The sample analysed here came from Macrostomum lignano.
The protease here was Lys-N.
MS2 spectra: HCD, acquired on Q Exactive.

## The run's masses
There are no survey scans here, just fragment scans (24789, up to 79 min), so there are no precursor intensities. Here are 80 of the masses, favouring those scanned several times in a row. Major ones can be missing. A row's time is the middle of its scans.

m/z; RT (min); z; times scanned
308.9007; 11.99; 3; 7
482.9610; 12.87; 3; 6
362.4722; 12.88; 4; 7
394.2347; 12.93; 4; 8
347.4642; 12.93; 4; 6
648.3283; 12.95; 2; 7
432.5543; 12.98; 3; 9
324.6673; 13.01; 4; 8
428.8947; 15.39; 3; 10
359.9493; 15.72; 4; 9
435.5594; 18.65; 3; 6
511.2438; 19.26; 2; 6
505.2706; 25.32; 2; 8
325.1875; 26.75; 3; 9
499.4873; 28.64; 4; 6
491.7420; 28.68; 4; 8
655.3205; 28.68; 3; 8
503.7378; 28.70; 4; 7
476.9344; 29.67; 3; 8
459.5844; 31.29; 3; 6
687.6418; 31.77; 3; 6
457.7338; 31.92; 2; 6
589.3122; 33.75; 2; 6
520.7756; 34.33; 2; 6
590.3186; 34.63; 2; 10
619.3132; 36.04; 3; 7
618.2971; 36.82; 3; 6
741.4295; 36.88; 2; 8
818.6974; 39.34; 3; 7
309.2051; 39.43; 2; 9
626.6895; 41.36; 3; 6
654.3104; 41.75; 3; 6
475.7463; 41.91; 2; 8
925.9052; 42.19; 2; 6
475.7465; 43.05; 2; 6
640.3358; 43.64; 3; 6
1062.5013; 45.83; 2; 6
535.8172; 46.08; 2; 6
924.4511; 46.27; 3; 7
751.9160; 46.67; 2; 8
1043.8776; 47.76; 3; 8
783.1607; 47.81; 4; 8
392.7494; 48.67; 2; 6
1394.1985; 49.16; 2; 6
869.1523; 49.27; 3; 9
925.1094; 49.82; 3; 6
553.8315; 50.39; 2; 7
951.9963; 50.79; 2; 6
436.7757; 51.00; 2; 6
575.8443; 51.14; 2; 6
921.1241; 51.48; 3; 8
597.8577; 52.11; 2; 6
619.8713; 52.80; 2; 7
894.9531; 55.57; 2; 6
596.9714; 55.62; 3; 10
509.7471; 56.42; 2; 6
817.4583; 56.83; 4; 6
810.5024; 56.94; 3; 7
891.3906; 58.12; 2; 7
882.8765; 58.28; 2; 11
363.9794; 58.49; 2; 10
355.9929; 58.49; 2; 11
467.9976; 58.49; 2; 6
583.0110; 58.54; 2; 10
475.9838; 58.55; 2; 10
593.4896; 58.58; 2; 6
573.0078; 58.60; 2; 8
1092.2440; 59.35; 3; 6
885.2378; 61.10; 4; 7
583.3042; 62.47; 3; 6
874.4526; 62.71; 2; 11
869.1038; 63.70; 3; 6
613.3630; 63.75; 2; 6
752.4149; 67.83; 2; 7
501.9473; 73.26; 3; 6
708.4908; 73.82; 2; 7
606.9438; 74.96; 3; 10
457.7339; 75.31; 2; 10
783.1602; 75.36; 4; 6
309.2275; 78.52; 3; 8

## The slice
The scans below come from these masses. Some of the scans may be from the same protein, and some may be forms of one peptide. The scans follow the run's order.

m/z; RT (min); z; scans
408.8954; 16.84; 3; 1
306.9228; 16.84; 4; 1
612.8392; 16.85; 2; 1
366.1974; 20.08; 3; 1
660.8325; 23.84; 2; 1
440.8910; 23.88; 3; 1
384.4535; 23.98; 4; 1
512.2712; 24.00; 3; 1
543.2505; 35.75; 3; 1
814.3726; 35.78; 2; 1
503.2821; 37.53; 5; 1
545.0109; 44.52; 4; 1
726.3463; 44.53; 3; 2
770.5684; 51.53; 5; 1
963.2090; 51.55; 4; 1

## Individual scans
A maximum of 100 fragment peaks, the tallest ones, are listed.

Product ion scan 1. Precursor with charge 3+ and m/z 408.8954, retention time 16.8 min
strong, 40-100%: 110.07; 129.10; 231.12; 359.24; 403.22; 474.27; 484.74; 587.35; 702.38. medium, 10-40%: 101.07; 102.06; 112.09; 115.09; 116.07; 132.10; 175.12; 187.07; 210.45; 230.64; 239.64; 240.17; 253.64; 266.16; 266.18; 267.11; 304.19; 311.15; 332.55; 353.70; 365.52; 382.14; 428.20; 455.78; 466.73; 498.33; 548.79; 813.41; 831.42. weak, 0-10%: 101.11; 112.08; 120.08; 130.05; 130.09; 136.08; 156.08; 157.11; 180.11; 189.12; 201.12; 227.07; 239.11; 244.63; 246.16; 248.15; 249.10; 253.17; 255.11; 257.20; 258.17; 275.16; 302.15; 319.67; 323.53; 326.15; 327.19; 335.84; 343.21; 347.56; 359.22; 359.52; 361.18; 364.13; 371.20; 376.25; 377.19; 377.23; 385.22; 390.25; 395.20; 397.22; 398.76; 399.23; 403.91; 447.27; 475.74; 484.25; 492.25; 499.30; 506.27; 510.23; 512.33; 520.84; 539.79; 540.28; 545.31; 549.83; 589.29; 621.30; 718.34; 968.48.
Top candidate: KKHEDLDRAI [confident]
Source protein: SH3 domain-containing protein (BOX15_Mlig018154g1, A0A267GU25)
Annotation:
101.11  a1
102.06  immonium E
110.07  immonium H
112.09  immonium R-NH3
129.10  b2^2+
132.10  y1
189.12  b3-NH3^2+
239.11  internal HE-CO
240.17  b2-NH3
249.10  internal HE-H2O
253.64  b4-NH3^2+
257.20  b2
266.16  internal KH
267.11  internal HE
311.15  b5-NH3^2+
319.67  b5^2+
359.24  y3
364.13  internal HED-H2O
376.25  b3-H2O
377.23  b3-NH3
382.14  internal HED
385.22  internal LDR
403.22  p-NH3^3+
474.27  y4
475.74  y8-H2O^2+
484.74  y8^2+
506.27  b4-NH3
510.23  internal KHED
539.79  y9-H2O^2+
540.28  y9-NH3^2+
548.79  y9^2+
587.35  y5
621.30  b5-NH3
702.38  y6
813.41  y7-H2O
831.42  y7
968.48  y8

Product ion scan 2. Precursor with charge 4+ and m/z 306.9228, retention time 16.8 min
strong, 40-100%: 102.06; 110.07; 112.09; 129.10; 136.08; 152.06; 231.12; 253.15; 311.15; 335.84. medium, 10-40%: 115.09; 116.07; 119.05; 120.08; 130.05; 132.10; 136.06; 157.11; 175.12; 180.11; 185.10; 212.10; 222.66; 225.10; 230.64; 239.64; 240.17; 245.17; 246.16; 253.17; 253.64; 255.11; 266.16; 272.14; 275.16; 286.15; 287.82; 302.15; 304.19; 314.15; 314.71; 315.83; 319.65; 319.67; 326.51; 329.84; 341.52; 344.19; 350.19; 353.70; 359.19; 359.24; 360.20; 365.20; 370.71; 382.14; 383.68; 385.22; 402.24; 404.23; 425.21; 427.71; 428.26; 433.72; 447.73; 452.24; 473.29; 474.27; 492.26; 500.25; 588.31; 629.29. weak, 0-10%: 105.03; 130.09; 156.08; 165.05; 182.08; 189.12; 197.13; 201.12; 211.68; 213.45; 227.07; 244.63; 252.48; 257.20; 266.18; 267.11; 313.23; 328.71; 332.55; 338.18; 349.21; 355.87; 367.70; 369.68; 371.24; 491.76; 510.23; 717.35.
The same neutral mass as scan 1, in a different charge state and at about the same time. Shared peaks include that scan's b2, b2^2+, b5^2+, y1, y3 and y4.
Top candidate: KKHEDLDRAI [confident]
Source protein: SH3 domain-containing protein (BOX15_Mlig018154g1, A0A267GU25)
Annotation:
102.06  immonium E
110.07  immonium H
112.09  immonium R-NH3
129.10  b2^2+
132.10  y1
189.12  b3-NH3^2+
213.45  b5^3+
240.17  b2-NH3
253.64  b4-NH3^2+
257.20  b2
311.15  b5-NH3^2+
319.67  b5^2+
341.52  b8^3+
359.24  y3
365.20  b9^3+
367.70  b6-NH3^2+
382.14  internal HED
385.22  internal LDR
425.21  b7-NH3^2+
433.72  b7^2+
474.27  y4
500.25  internal DLDR
510.23  internal KHED

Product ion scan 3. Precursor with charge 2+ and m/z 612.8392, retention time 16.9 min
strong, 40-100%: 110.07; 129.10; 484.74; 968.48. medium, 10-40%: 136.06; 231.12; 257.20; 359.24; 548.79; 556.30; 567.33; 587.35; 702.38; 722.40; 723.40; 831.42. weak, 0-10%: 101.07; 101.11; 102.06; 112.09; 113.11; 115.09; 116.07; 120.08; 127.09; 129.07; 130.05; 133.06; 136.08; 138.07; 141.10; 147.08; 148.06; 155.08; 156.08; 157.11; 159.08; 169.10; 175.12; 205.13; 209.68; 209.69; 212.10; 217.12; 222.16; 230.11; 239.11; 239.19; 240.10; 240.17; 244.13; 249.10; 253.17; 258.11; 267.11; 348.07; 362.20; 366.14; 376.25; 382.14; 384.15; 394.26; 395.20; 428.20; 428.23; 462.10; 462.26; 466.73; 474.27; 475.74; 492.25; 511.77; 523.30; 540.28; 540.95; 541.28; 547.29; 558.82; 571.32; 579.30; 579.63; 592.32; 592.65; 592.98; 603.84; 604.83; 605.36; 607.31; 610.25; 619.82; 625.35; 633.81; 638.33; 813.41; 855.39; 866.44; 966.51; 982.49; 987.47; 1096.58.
The same neutral mass as scan 1, in a different charge state and at about the same time. The peaks in common include that scan's y3, y4, y5, y6, y7, y8, y8^2+ and y9^2+.
Top candidate: KKHEDLDRAI [confident]
Source protein: SH3 domain-containing protein (BOX15_Mlig018154g1, A0A267GU25)
Annotation:
101.11  a1
102.06  immonium E
110.07  immonium H
112.09  immonium R-NH3
239.11  internal HE-CO
239.19  b2-H2O
240.17  b2-NH3
249.10  internal HE-H2O
257.20  b2
267.11  internal HE
359.24  y3
376.25  b3-H2O
382.14  internal HED
394.26  b3
474.27  y4
475.74  y8-H2O^2+
484.74  y8^2+
511.77  b8^2+
523.30  b4
540.28  y9-NH3^2+
547.29  b9^2+
548.79  y9^2+
587.35  y5
603.84  p-H2O^2+
638.33  b5
702.38  y6
813.41  y7-H2O
831.42  y7
866.44  b7
968.48  y8
1096.58  y9

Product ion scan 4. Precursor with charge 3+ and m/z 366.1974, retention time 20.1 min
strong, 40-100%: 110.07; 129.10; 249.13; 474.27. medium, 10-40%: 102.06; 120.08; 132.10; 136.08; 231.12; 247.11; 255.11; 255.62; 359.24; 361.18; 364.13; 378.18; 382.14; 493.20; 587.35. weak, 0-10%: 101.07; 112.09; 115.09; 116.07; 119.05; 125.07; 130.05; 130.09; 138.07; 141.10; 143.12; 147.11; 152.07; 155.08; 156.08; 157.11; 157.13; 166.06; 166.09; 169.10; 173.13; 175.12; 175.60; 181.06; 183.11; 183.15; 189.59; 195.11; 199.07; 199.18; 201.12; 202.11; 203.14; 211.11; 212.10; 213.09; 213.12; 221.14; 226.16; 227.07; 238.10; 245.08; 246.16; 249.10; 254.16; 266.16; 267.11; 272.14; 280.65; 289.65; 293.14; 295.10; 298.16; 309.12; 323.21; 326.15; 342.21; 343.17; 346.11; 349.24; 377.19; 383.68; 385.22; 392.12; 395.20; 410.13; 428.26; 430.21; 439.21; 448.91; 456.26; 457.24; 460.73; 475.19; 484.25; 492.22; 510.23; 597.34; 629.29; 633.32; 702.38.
Against scan 2, the neutral mass is about 128.09 Da lighter. The peaks in common include scan 2's y1, y3 and y4. Moved by the same mass, divided by the ion's charge: scan 2's b5^2+ to 255.62 (b4^2+ here).
Top candidate: KHEDLDRAI [confident]
Source protein: SH3 domain-containing protein (BOX15_Mlig018154g1, A0A267GU25)
Annotation:
102.06  immonium E
110.07  immonium H
112.09  immonium R-NH3
125.07  b2-NH3^2+
132.10  y1
189.59  b3-NH3^2+
203.14  y2
227.07  internal ED-H2O
245.08  internal ED
247.11  b4-NH3^2+
249.10  internal HE-H2O
249.13  b2-NH3
255.62  b4^2+
266.16  b2
267.11  internal HE
272.14  internal DR
342.21  y3-NH3
343.17  internal DRA
359.24  y3
364.13  internal HED-H2O
377.19  b3-H2O
378.18  b3-NH3
382.14  internal HED
385.22  internal LDR
395.20  b3
439.21  b7-NH3^2+
456.26  y4-H2O
457.24  y4-NH3
474.27  y4
492.22  b4-H2O
493.20  b4-NH3
510.23  b4
587.35  y5
702.38  y6

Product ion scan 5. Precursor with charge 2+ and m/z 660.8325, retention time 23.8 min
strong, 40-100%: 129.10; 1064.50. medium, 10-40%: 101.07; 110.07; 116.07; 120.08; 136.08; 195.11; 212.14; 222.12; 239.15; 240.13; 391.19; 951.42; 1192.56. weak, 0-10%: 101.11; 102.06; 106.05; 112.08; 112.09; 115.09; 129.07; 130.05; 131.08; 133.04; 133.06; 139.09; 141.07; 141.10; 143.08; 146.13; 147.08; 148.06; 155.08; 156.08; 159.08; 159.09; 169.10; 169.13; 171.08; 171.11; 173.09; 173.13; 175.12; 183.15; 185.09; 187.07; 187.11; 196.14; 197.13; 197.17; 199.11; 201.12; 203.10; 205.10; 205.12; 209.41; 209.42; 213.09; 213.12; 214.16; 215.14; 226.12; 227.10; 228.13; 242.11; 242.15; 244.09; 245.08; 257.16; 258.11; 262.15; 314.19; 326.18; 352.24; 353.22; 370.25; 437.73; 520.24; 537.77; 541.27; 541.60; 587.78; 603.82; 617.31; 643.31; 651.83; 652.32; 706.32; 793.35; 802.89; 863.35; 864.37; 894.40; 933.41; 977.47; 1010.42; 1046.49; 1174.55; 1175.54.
Top candidate: KQLGTSWEERS [confident]
Source protein: SH3 domain-containing protein (BOX15_Mlig018154g1, A0A267GU25)
Annotation:
101.07  immonium Q
101.11  a1
102.06  immonium E
106.05  y1
112.09  immonium R-NH3
159.09  immonium W
239.15  b2-H2O
240.13  b2-NH3
257.16  b2
262.15  y2
352.24  b3-H2O
353.22  b3-NH3
370.25  b3
391.19  y3
520.24  y4
587.78  y10-H2O^2+
651.83  p-H2O^2+
652.32  p-NH3^2+
706.32  y5
793.35  y6
894.40  y7
933.41  y8-H2O
951.42  y8
1046.49  y9-H2O
1064.50  y9
1174.55  y10-H2O
1175.54  y10-NH3
1192.56  y10

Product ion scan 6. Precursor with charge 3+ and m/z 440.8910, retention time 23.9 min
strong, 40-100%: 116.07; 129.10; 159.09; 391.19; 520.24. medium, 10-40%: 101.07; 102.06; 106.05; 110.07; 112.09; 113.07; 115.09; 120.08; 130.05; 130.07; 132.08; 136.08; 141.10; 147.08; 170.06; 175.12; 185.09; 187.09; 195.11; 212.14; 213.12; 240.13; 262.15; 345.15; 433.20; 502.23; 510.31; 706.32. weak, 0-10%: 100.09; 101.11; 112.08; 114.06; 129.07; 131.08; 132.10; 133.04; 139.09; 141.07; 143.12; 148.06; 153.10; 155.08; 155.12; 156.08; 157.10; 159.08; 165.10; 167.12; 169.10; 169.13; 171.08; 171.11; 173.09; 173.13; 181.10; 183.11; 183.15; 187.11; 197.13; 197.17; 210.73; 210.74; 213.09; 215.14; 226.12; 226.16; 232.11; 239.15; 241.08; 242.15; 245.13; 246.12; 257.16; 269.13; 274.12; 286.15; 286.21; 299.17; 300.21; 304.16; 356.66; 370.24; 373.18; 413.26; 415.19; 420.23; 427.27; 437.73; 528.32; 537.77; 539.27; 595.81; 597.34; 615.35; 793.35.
Same neutral mass as scan 5, at another charge and at about the same time. The peaks in common include scan 5's b2, b3, y1, y2, y3, y4, y5 and y6.
Top candidate: KQLGTSWEERS [confident]
Source protein: SH3 domain-containing protein (BOX15_Mlig018154g1, A0A267GU25)
Annotation:
101.07  immonium Q
101.11  a1
102.06  immonium E
106.05  y1
112.09  immonium R-NH3
159.09  immonium W
239.15  b2-H2O
240.13  b2-NH3
245.13  y2-NH3
257.16  b2
262.15  y2
299.17  b6-H2O^2+
345.15  y5-NH3^2+
370.24  b3
373.18  y3-H2O
391.19  y3
415.19  internal EER
427.27  b4
502.23  y4-H2O
510.31  b5-H2O
520.24  y4
528.32  b5
597.34  b6-H2O
615.35  b6
706.32  y5
793.35  y6

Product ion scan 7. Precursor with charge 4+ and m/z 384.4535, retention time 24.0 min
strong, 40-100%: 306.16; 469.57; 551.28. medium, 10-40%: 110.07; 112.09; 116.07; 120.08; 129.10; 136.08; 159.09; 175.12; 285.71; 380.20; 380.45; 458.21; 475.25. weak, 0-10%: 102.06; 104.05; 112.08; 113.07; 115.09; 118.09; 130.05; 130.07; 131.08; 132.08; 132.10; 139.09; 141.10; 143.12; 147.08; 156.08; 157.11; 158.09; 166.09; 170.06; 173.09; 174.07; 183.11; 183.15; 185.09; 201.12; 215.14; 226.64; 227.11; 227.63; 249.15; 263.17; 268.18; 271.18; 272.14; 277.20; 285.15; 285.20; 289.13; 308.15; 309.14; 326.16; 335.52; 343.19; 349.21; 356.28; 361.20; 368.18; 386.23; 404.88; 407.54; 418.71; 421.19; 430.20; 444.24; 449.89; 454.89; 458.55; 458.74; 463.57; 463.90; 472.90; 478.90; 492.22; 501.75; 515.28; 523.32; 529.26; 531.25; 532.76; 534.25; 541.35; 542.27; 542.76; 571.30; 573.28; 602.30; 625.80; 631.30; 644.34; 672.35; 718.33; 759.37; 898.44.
Top candidate: KWRDLTSRADMR [confident]
Source protein: SH3 domain-containing protein (BOX15_Mlig018154g1, A0A267GU25)
Annotation:
104.05  immonium M
112.09  immonium R-NH3
157.11  y1-H2O
158.09  b2^2+
159.09  immonium W
175.12  y1
215.14  internal LT
227.63  b3-NH3^2+
285.15  b4-NH3^2+
289.13  y2-NH3
306.16  y2
343.19  internal WR
368.18  y6^2+
380.20  p-NH3^4+
380.45  p-NH3^4+ isotope
407.54  y10^3+
418.71  y7^2+
421.19  y3
430.20  internal SRAD
444.24  b7^2+
458.21  internal WRD
469.57  y11^3+
475.25  y8^2+
492.22  y4
532.76  y9^2+
571.30  internal WRDL
602.30  y10-NH3^2+
631.30  y5-NH3
718.33  y6-NH3

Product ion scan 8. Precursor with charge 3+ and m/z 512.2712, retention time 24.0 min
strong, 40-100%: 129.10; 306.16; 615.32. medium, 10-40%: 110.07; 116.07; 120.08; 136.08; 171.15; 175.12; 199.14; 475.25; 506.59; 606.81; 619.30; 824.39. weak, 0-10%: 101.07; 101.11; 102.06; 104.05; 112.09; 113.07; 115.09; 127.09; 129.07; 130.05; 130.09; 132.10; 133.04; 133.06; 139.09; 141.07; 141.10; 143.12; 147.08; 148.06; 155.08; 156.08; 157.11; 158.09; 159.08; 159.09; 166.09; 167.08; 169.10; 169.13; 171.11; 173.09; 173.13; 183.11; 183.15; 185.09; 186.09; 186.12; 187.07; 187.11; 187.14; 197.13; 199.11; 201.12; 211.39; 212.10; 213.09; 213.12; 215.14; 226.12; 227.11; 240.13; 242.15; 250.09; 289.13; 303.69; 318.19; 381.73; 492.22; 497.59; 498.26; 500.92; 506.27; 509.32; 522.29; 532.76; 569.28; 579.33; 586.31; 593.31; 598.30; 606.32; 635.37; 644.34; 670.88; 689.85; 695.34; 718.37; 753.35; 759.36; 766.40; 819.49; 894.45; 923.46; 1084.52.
The same neutral mass as scan 7, in a different charge state and at about the same time. Shared peaks include that scan's b2^2+, y1, y2, y4, y8^2+ and y9^2+.
Top candidate: KWRDLTSRADMR [confident]
Source protein: SH3 domain-containing protein (BOX15_Mlig018154g1, A0A267GU25)
Annotation:
101.11  a1
104.05  immonium M
112.09  immonium R-NH3
157.11  y1-H2O
158.09  b2^2+
159.09  immonium W
175.12  y1
289.13  y2-NH3
306.16  y2
475.25  y8^2+
492.22  y4
506.27  p-H2O^3+
506.59  p-NH3^3+
522.29  b8^2+
532.76  y9^2+
569.28  b4-NH3
586.31  b4
606.32  b10-H2O^2+
606.81  b10-NH3^2+
615.32  b10^2+
695.34  y11-NH3^2+

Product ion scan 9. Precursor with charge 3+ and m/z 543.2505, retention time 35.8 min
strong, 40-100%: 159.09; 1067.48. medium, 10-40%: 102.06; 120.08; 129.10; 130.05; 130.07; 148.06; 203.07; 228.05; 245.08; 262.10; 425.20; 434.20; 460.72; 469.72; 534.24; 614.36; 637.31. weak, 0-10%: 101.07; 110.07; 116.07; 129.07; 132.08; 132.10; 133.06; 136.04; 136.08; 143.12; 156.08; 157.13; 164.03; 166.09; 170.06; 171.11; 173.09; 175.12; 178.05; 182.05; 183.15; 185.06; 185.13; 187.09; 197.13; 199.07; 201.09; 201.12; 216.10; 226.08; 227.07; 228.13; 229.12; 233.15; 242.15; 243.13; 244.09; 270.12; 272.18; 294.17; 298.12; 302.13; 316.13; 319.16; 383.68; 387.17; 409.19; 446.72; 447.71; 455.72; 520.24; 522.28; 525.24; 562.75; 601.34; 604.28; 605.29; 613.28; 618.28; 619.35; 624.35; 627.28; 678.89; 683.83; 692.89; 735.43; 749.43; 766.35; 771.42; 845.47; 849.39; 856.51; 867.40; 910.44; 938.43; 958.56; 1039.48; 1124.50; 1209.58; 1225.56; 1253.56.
Top candidate: HRDLDETAEWINE [confident]
Source protein: SH3 domain-containing protein (BOX15_Mlig018154g1, A0A267GU25)
Annotation:
102.06  immonium E
110.07  immonium H
130.05  y1-H2O
148.06  y1
159.09  immonium W
173.09  internal TA
201.09  internal AE
201.12  internal DL-CO
228.13  internal IN
229.12  internal DL
244.09  y2-H2O
245.08  y2-NH3
262.10  y2
294.17  b2
298.12  internal EW-H2O
302.13  internal ETA
316.13  internal EW
319.16  b5^2+
383.68  b6^2+
387.17  internal AEW
409.19  b3
425.20  b7-H2O^2+
434.20  b7^2+
460.72  b8-H2O^2+
469.72  b8^2+
522.28  b4
525.24  b9-H2O^2+
534.24  b9^2+
618.28  b10-H2O^2+
627.28  b10^2+
637.31  b5
683.83  b11^2+
766.35  b6
849.39  b7-H2O
867.40  b7
910.44  a8
938.43  b8
1039.48  a9
1067.48  b9
1225.56  a10
1253.56  b10

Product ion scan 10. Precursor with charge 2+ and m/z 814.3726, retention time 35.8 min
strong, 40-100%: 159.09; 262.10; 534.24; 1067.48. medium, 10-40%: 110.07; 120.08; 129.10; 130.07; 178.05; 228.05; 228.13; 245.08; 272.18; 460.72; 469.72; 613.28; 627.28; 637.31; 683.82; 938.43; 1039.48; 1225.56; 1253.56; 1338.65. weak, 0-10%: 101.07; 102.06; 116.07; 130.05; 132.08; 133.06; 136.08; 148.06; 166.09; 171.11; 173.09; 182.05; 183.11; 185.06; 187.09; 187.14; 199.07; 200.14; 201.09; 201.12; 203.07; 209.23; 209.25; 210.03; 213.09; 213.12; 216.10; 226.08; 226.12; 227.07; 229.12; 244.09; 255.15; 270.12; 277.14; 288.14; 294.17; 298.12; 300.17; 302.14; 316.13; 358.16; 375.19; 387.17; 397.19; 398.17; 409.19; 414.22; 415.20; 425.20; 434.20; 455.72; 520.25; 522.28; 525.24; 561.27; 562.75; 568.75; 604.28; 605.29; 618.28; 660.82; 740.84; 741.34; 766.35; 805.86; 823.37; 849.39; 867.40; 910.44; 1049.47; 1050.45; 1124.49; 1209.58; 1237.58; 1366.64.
The same neutral mass as scan 9, in a different charge state and at about the same time. Recurring here: that scan's b8^2+, b9, b9^2+, b10, b10^2+, b11^2+, y1 and y2.
Top candidate: HRDLDETAEWINE [confident]
Source protein: SH3 domain-containing protein (BOX15_Mlig018154g1, A0A267GU25)
Annotation:
102.06  immonium E
110.07  immonium H
130.05  y1-H2O
148.06  y1
159.09  immonium W
173.09  internal TA
200.14  internal IN-CO
201.09  internal AE
201.12  internal DL-CO
228.13  internal IN
229.12  internal DL
244.09  y2-H2O
245.08  y2-NH3
262.10  y2
272.18  internal WI-CO
277.14  b2-NH3
288.14  internal EW-CO
294.17  b2
298.12  internal EW-H2O
300.17  internal WI
302.14  internal ETA
316.13  internal EW
358.16  y3-NH3
375.19  y3
387.17  internal AEW
409.19  b3
414.22  internal WIN
425.20  b7-H2O^2+
434.20  b7^2+
460.72  b8-H2O^2+
469.72  b8^2+
522.28  b4
525.24  b9-H2O^2+
534.24  b9^2+
561.27  y4
618.28  b10-H2O^2+
627.28  b10^2+
637.31  b5
683.82  b11^2+
740.84  b12^2+
766.35  b6
805.86  p-NH3^2+
849.39  b7-H2O
867.40  b7
910.44  a8
938.43  b8
1039.48  a9
1049.47  b9-H2O
1050.45  b9-NH3
1067.48  b9
1225.56  a10
1253.56  b10
1338.65  a11
1366.64  b11

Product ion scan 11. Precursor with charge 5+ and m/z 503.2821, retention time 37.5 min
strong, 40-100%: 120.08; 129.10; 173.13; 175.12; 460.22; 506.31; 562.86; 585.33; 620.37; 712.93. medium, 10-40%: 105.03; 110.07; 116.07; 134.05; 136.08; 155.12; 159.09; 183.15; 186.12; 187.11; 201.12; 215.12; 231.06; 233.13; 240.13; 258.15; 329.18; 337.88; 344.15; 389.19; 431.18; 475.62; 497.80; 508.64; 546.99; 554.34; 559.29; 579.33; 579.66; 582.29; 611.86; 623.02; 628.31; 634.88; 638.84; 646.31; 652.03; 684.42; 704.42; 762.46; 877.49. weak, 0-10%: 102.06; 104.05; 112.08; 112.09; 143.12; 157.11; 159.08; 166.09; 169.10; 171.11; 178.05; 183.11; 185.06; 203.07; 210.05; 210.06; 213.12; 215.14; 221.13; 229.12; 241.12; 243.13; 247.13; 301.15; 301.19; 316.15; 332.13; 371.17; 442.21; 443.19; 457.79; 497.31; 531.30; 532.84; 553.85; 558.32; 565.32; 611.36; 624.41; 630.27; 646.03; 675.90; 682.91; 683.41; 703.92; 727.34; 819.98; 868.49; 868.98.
Top candidate: KEMAVSIDDVGKDLPSVQRLRR [confident]
Source protein: SH3 domain-containing protein (BOX15_Mlig018154g1, A0A267GU25)
Annotation:
102.06  immonium E
104.05  immonium M
112.09  immonium R-NH3
143.12  internal AV-CO
157.11  y1-H2O
169.10  internal VS-H2O
171.11  internal AV
173.13  internal SI-CO
175.12  y1
183.11  internal SI-H2O
186.12  internal GK
187.11  internal VS
201.12  internal SI
203.07  internal DD-CO
229.12  internal ID
231.06  internal DD
240.13  b2-H2O
241.12  b2-NH3
258.15  b2
301.15  internal GKD
316.15  internal SID
332.13  internal EMA
337.88  y8^3+
344.15  internal IDD
371.17  b3-H2O
389.19  b3
431.18  internal SIDD
442.21  b4-H2O
443.19  b4-NH3
457.79  y7^2+
460.22  b4
475.62  y12^3+
497.31  y8-H2O^2+
497.80  y8-NH3^2+
506.31  y8^2+
508.64  y13^3+
531.30  a5
546.99  y14^3+
553.85  y9-H2O^2+
554.34  y9-NH3^2+
559.29  b5
562.86  y9^2+
585.33  y15^3+
611.36  y10-H2O^2+
611.86  y10-NH3^2+
620.37  y10^2+
623.02  y16^3+
628.31  b6-H2O
652.03  y17^3+
675.90  y11-NH3^2+
684.42  y11^2+
703.92  y12-H2O^2+
704.42  y12-NH3^2+
712.93  y12^2+
762.46  y13^2+
819.98  y14^2+
868.49  y15-H2O^2+
868.98  y15-NH3^2+
877.49  y15^2+

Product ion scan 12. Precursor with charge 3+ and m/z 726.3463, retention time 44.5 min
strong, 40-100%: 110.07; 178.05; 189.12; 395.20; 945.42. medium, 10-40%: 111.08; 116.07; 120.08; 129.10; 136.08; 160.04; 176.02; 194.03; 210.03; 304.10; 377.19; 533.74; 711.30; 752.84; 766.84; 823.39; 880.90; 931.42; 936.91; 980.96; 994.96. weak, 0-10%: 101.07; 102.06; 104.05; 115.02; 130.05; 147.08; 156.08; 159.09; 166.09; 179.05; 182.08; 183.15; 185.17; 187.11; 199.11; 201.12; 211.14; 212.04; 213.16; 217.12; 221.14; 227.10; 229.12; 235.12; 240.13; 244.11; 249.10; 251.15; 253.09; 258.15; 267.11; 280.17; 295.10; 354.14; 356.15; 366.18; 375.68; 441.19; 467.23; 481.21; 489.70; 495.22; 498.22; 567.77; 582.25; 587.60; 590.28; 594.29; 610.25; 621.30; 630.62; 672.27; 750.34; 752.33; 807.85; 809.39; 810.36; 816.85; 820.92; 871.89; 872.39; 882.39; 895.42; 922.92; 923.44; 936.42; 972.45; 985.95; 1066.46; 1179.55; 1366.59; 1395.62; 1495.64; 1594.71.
Top candidate: KEHPEEMNAITDHLDEVLG [confident]
Source protein: SH3 domain-containing protein (BOX15_Mlig018154g1, A0A267GU25)
Annotation:
102.06  immonium E
104.05  immonium M
110.07  immonium H
185.17  internal VL-CO
189.12  y2
199.11  internal PE-CO
201.12  internal LD-CO
213.16  internal VL
227.10  internal PE
229.12  internal LD
235.12  internal HP
240.13  b2-H2O
249.10  internal EH-H2O
251.15  internal HL
253.09  internal DH
258.15  b2
267.11  internal EH
354.14  internal TDH
356.15  internal PEE
366.18  internal DHL
375.68  b6^2+
377.19  b3-H2O
395.20  b3
441.19  b7^2+
467.23  internal ITDH
481.21  internal DHLD
489.70  b8-NH3^2+
495.22  internal HLDE
498.22  b8^2+
533.74  b9^2+
590.28  b10^2+
621.30  b5
672.27  internal PEEMNA
750.34  b6
766.84  b13^2+
823.39  b14^2+
871.89  b15-H2O^2+
872.39  b15-NH3^2+
880.90  b15^2+
936.42  b16-H2O^2+
936.91  b16-NH3^2+
945.42  b16^2+
985.95  b17-H2O^2+
994.96  b17^2+
1066.46  b9
1179.55  b10
1395.62  b12

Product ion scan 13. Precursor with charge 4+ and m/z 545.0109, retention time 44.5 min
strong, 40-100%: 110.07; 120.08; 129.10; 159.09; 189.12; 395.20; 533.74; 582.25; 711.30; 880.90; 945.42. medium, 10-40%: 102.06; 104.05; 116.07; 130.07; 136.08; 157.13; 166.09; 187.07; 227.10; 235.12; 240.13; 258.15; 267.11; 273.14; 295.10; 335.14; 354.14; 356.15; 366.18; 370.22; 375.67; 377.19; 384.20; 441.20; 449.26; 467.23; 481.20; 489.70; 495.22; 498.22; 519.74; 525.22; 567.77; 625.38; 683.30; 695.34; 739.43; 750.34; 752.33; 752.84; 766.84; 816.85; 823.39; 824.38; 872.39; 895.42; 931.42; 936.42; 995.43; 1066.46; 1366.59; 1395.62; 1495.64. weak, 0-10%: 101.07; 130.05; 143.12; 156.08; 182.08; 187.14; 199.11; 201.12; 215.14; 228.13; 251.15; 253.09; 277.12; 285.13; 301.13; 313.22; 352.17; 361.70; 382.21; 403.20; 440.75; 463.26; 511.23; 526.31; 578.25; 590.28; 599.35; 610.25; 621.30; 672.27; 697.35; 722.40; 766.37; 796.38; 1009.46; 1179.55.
Same neutral mass as scan 12, at another charge and at about the same time. Recurring here: that scan's b10, b10^2+, b12, b13^2+, b14^2+, b15^2+, b16^2+ and y2.
Top candidate: KEHPEEMNAITDHLDEVLG [confident]
Source protein: SH3 domain-containing protein (BOX15_Mlig018154g1, A0A267GU25)
Annotation:
102.06  immonium E
104.05  immonium M
110.07  immonium H
187.14  internal IT-CO
189.12  y2
199.11  internal PE-CO
215.14  internal IT
227.10  internal PE
235.12  internal HP
240.13  b2-H2O
251.15  internal HL
253.09  internal DH
258.15  b2
267.11  internal EH
354.14  internal TDH
356.15  internal PEE
366.18  internal DHL
375.67  b6^2+
377.19  b3-H2O
395.20  b3
441.20  b7^2+
467.23  internal ITDH
481.20  internal DHLD
489.70  b8-NH3^2+
495.22  internal HLDE
498.22  b8^2+
525.22  b9-NH3^2+
533.74  b9^2+
590.28  b10^2+
621.30  b5
672.27  internal PEEMNA
750.34  b6
766.84  b13^2+
823.39  b14^2+
872.39  b15-NH3^2+
880.90  b15^2+
936.42  b16-H2O^2+
945.42  b16^2+
995.43  b8
1066.46  b9
1179.55  b10
1395.62  b12

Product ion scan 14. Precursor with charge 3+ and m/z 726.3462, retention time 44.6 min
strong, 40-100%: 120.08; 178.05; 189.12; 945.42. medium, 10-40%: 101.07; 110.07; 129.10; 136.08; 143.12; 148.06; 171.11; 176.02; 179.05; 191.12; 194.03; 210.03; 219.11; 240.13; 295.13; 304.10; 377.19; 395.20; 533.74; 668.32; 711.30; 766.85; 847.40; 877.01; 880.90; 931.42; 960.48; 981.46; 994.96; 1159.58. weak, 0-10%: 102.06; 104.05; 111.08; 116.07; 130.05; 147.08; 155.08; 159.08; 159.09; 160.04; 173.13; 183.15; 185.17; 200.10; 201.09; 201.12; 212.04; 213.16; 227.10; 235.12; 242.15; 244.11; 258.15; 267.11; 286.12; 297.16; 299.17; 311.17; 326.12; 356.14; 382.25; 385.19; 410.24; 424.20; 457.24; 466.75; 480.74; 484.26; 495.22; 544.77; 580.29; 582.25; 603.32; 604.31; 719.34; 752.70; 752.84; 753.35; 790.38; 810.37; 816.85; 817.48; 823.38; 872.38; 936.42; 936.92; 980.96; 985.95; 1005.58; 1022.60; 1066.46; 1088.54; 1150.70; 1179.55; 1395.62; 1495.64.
The same precursor as scan 12 and at about the same time. Shared peaks include that scan's b10, b12, b13^2+, b14^2+, b15^2+, b16^2+, b17^2+ and y2.
Top candidate: KEHPEEMNAITDHLDEVLG [confident]
Source protein: SH3 domain-containing protein (BOX15_Mlig018154g1, A0A267GU25)
Annotation:
102.06  immonium E
104.05  immonium M
110.07  immonium H
171.11  y2-H2O
189.12  y2
240.13  b2-H2O
258.15  b2
299.17  internal NAI
356.14  internal PEE
377.19  b3-H2O
395.20  b3
495.22  internal HLDE
533.74  b9^2+
766.85  b13^2+
823.38  b14^2+
872.38  b15-NH3^2+
880.90  b15^2+
936.42  b16-H2O^2+
936.92  b16-NH3^2+
945.42  b16^2+
985.95  b17-H2O^2+
994.96  b17^2+
1066.46  b9
1179.55  b10
1395.62  b12

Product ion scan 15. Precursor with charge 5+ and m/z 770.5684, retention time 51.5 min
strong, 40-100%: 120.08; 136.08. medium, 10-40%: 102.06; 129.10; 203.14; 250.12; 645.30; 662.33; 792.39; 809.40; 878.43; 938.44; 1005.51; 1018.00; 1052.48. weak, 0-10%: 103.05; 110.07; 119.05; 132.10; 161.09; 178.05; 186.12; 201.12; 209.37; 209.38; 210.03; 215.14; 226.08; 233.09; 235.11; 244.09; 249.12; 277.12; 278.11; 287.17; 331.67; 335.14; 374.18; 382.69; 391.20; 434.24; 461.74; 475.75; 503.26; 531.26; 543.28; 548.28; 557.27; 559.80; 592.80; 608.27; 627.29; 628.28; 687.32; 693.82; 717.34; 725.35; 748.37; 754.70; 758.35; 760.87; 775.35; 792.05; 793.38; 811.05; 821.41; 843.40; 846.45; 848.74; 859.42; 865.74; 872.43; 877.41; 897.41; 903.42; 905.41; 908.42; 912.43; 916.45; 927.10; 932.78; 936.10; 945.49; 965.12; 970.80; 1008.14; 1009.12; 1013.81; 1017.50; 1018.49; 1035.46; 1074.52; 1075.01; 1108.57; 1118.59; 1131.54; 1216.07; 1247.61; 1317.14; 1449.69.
Top candidate: KGTFNNFENYGNSLLDRGHYASDEIKERMEELA at M+1 [confident]
Source protein: SH3 domain-containing protein (BOX15_Mlig018154g1, A0A267GU25)
Annotation:
102.06  immonium E
110.07  immonium H
120.08  immonium F
136.08  immonium Y
186.12  b2
201.12  internal SL
203.14  y2
226.08  internal EN-H2O
235.11  internal YA
244.09  internal EN
249.12  internal TF
250.12  internal NY-CO
277.12  internal FE
278.11  internal NY
287.17  b3
331.67  b6^2+
335.14  internal NYG
434.24  b4
503.26  y8^2+
531.26  b5-NH3
548.28  b5
559.80  y9^2+
608.27  b10^2+
628.28  b11-NH3^2+
645.30  b6-NH3
662.33  b6
725.35  y12^2+
748.37  y6
754.70  y19^3+
760.87  y13^2+
792.39  y20^3+
809.40  b7
821.41  y21^3+
859.42  y22^3+
877.41  y7
878.43  y23^3+
932.78  y24^3+
938.44  b8
970.80  y25^3+
1005.51  y8
1013.81  y26^3+
1017.50  y17^2+
1018.00  y17^2+ isotope
1035.46  b9-NH3
1052.48  b9
1075.01  y18^2+
1118.59  y9
1131.54  y19^2+
1317.14  y23^2+
1449.69  y12

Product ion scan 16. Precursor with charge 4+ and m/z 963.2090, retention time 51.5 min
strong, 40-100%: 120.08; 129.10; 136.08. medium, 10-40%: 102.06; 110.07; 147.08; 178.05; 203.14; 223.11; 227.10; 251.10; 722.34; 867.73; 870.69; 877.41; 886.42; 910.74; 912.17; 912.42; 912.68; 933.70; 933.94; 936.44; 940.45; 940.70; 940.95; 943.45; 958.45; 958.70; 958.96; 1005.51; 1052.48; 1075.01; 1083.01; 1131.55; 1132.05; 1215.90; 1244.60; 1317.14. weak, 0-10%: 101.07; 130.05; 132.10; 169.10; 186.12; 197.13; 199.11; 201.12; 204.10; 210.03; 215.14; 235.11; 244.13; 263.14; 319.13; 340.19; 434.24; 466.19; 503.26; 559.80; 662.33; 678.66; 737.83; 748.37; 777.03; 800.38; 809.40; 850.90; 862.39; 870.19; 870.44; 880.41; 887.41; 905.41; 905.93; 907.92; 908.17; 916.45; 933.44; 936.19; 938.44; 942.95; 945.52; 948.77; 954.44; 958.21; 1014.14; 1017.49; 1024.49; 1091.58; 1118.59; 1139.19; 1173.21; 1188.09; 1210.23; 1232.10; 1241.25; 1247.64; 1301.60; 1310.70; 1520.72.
Top candidate: KGTFNNFENYGNSLLDRGHYASDEIKERMEELA at M+2 [confident]
Source protein: SH3 domain-containing protein (BOX15_Mlig018154g1, A0A267GU25)
Annotation:
102.06  immonium E
110.07  immonium H
120.08  immonium F
136.08  immonium Y
169.10  b2-NH3
186.12  b2
203.14  y2
434.24  b4
503.26  y8^2+
559.80  y9^2+
662.33  b6
678.66  y17^3+
722.34  b19^3+
748.37  y6
800.38  b21^3+
809.40  b7
867.73  b23^3+
877.41  y7
907.92  b16^2+
910.74  b24^3+
938.44  b8
958.21  p-H2O^4+
958.45  p-NH3^4+
958.70  p-NH3^4+ isotope
958.96  p-NH3^4+ 2nd isotope
1005.51  y8
1017.49  y17^2+
1024.49  a9
1052.48  b9
1075.01  y18^2+
1083.01  b19^2+
1118.59  y9
1131.55  y19^2+
1132.05  y19^2+ isotope
1188.09  y20^2+
1215.90  b31^3+
1247.64  y10
1317.14  y23^2+
1520.72  y13

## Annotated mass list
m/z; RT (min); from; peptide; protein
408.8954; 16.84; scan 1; KKHEDLDRAI; SH3 domain-containing protein (A0A267GU25)
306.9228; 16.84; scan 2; KKHEDLDRAI; SH3 domain-containing protein (A0A267GU25)
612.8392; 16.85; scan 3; KKHEDLDRAI; SH3 domain-containing protein (A0A267GU25)
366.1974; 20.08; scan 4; KHEDLDRAI; SH3 domain-containing protein (A0A267GU25)
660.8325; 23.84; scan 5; KQLGTSWEERS; SH3 domain-containing protein (A0A267GU25)
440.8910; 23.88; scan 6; KQLGTSWEERS; SH3 domain-containing protein (A0A267GU25)
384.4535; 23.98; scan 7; KWRDLTSRADMR; SH3 domain-containing protein (A0A267GU25)
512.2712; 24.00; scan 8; KWRDLTSRADMR; SH3 domain-containing protein (A0A267GU25)
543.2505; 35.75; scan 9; HRDLDETAEWINE; SH3 domain-containing protein (A0A267GU25)
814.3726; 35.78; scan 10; HRDLDETAEWINE; SH3 domain-containing protein (A0A267GU25)
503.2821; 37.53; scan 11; KEMAVSIDDVGKDLPSVQRLRR; SH3 domain-containing protein (A0A267GU25)
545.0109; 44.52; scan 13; KEHPEEMNAITDHLDEVLG; SH3 domain-containing protein (A0A267GU25)
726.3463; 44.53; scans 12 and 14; KEHPEEMNAITDHLDEVLG; SH3 domain-containing protein (A0A267GU25)
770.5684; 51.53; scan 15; KGTFNNFENYGNSLLDRGHYASDEIKERMEELA at M+1; SH3 domain-containing protein (A0A267GU25)
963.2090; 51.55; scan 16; KGTFNNFENYGNSLLDRGHYASDEIKERMEELA at M+2; SH3 domain-containing protein (A0A267GU25)

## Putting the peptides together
- Scans 1, 2, 3, 4, 5, 6, 7, 8, 9, 10, 11, 12, 13, 14, 15 and 16: 8 peptides of SH3 domain-containing protein (BOX15_Mlig018154g1, A0A267GU25). These scans cover residues 1184-1218, 1246-1276, 1337-1369, 1373-1383 and 1431-1440 of its 2416 residues.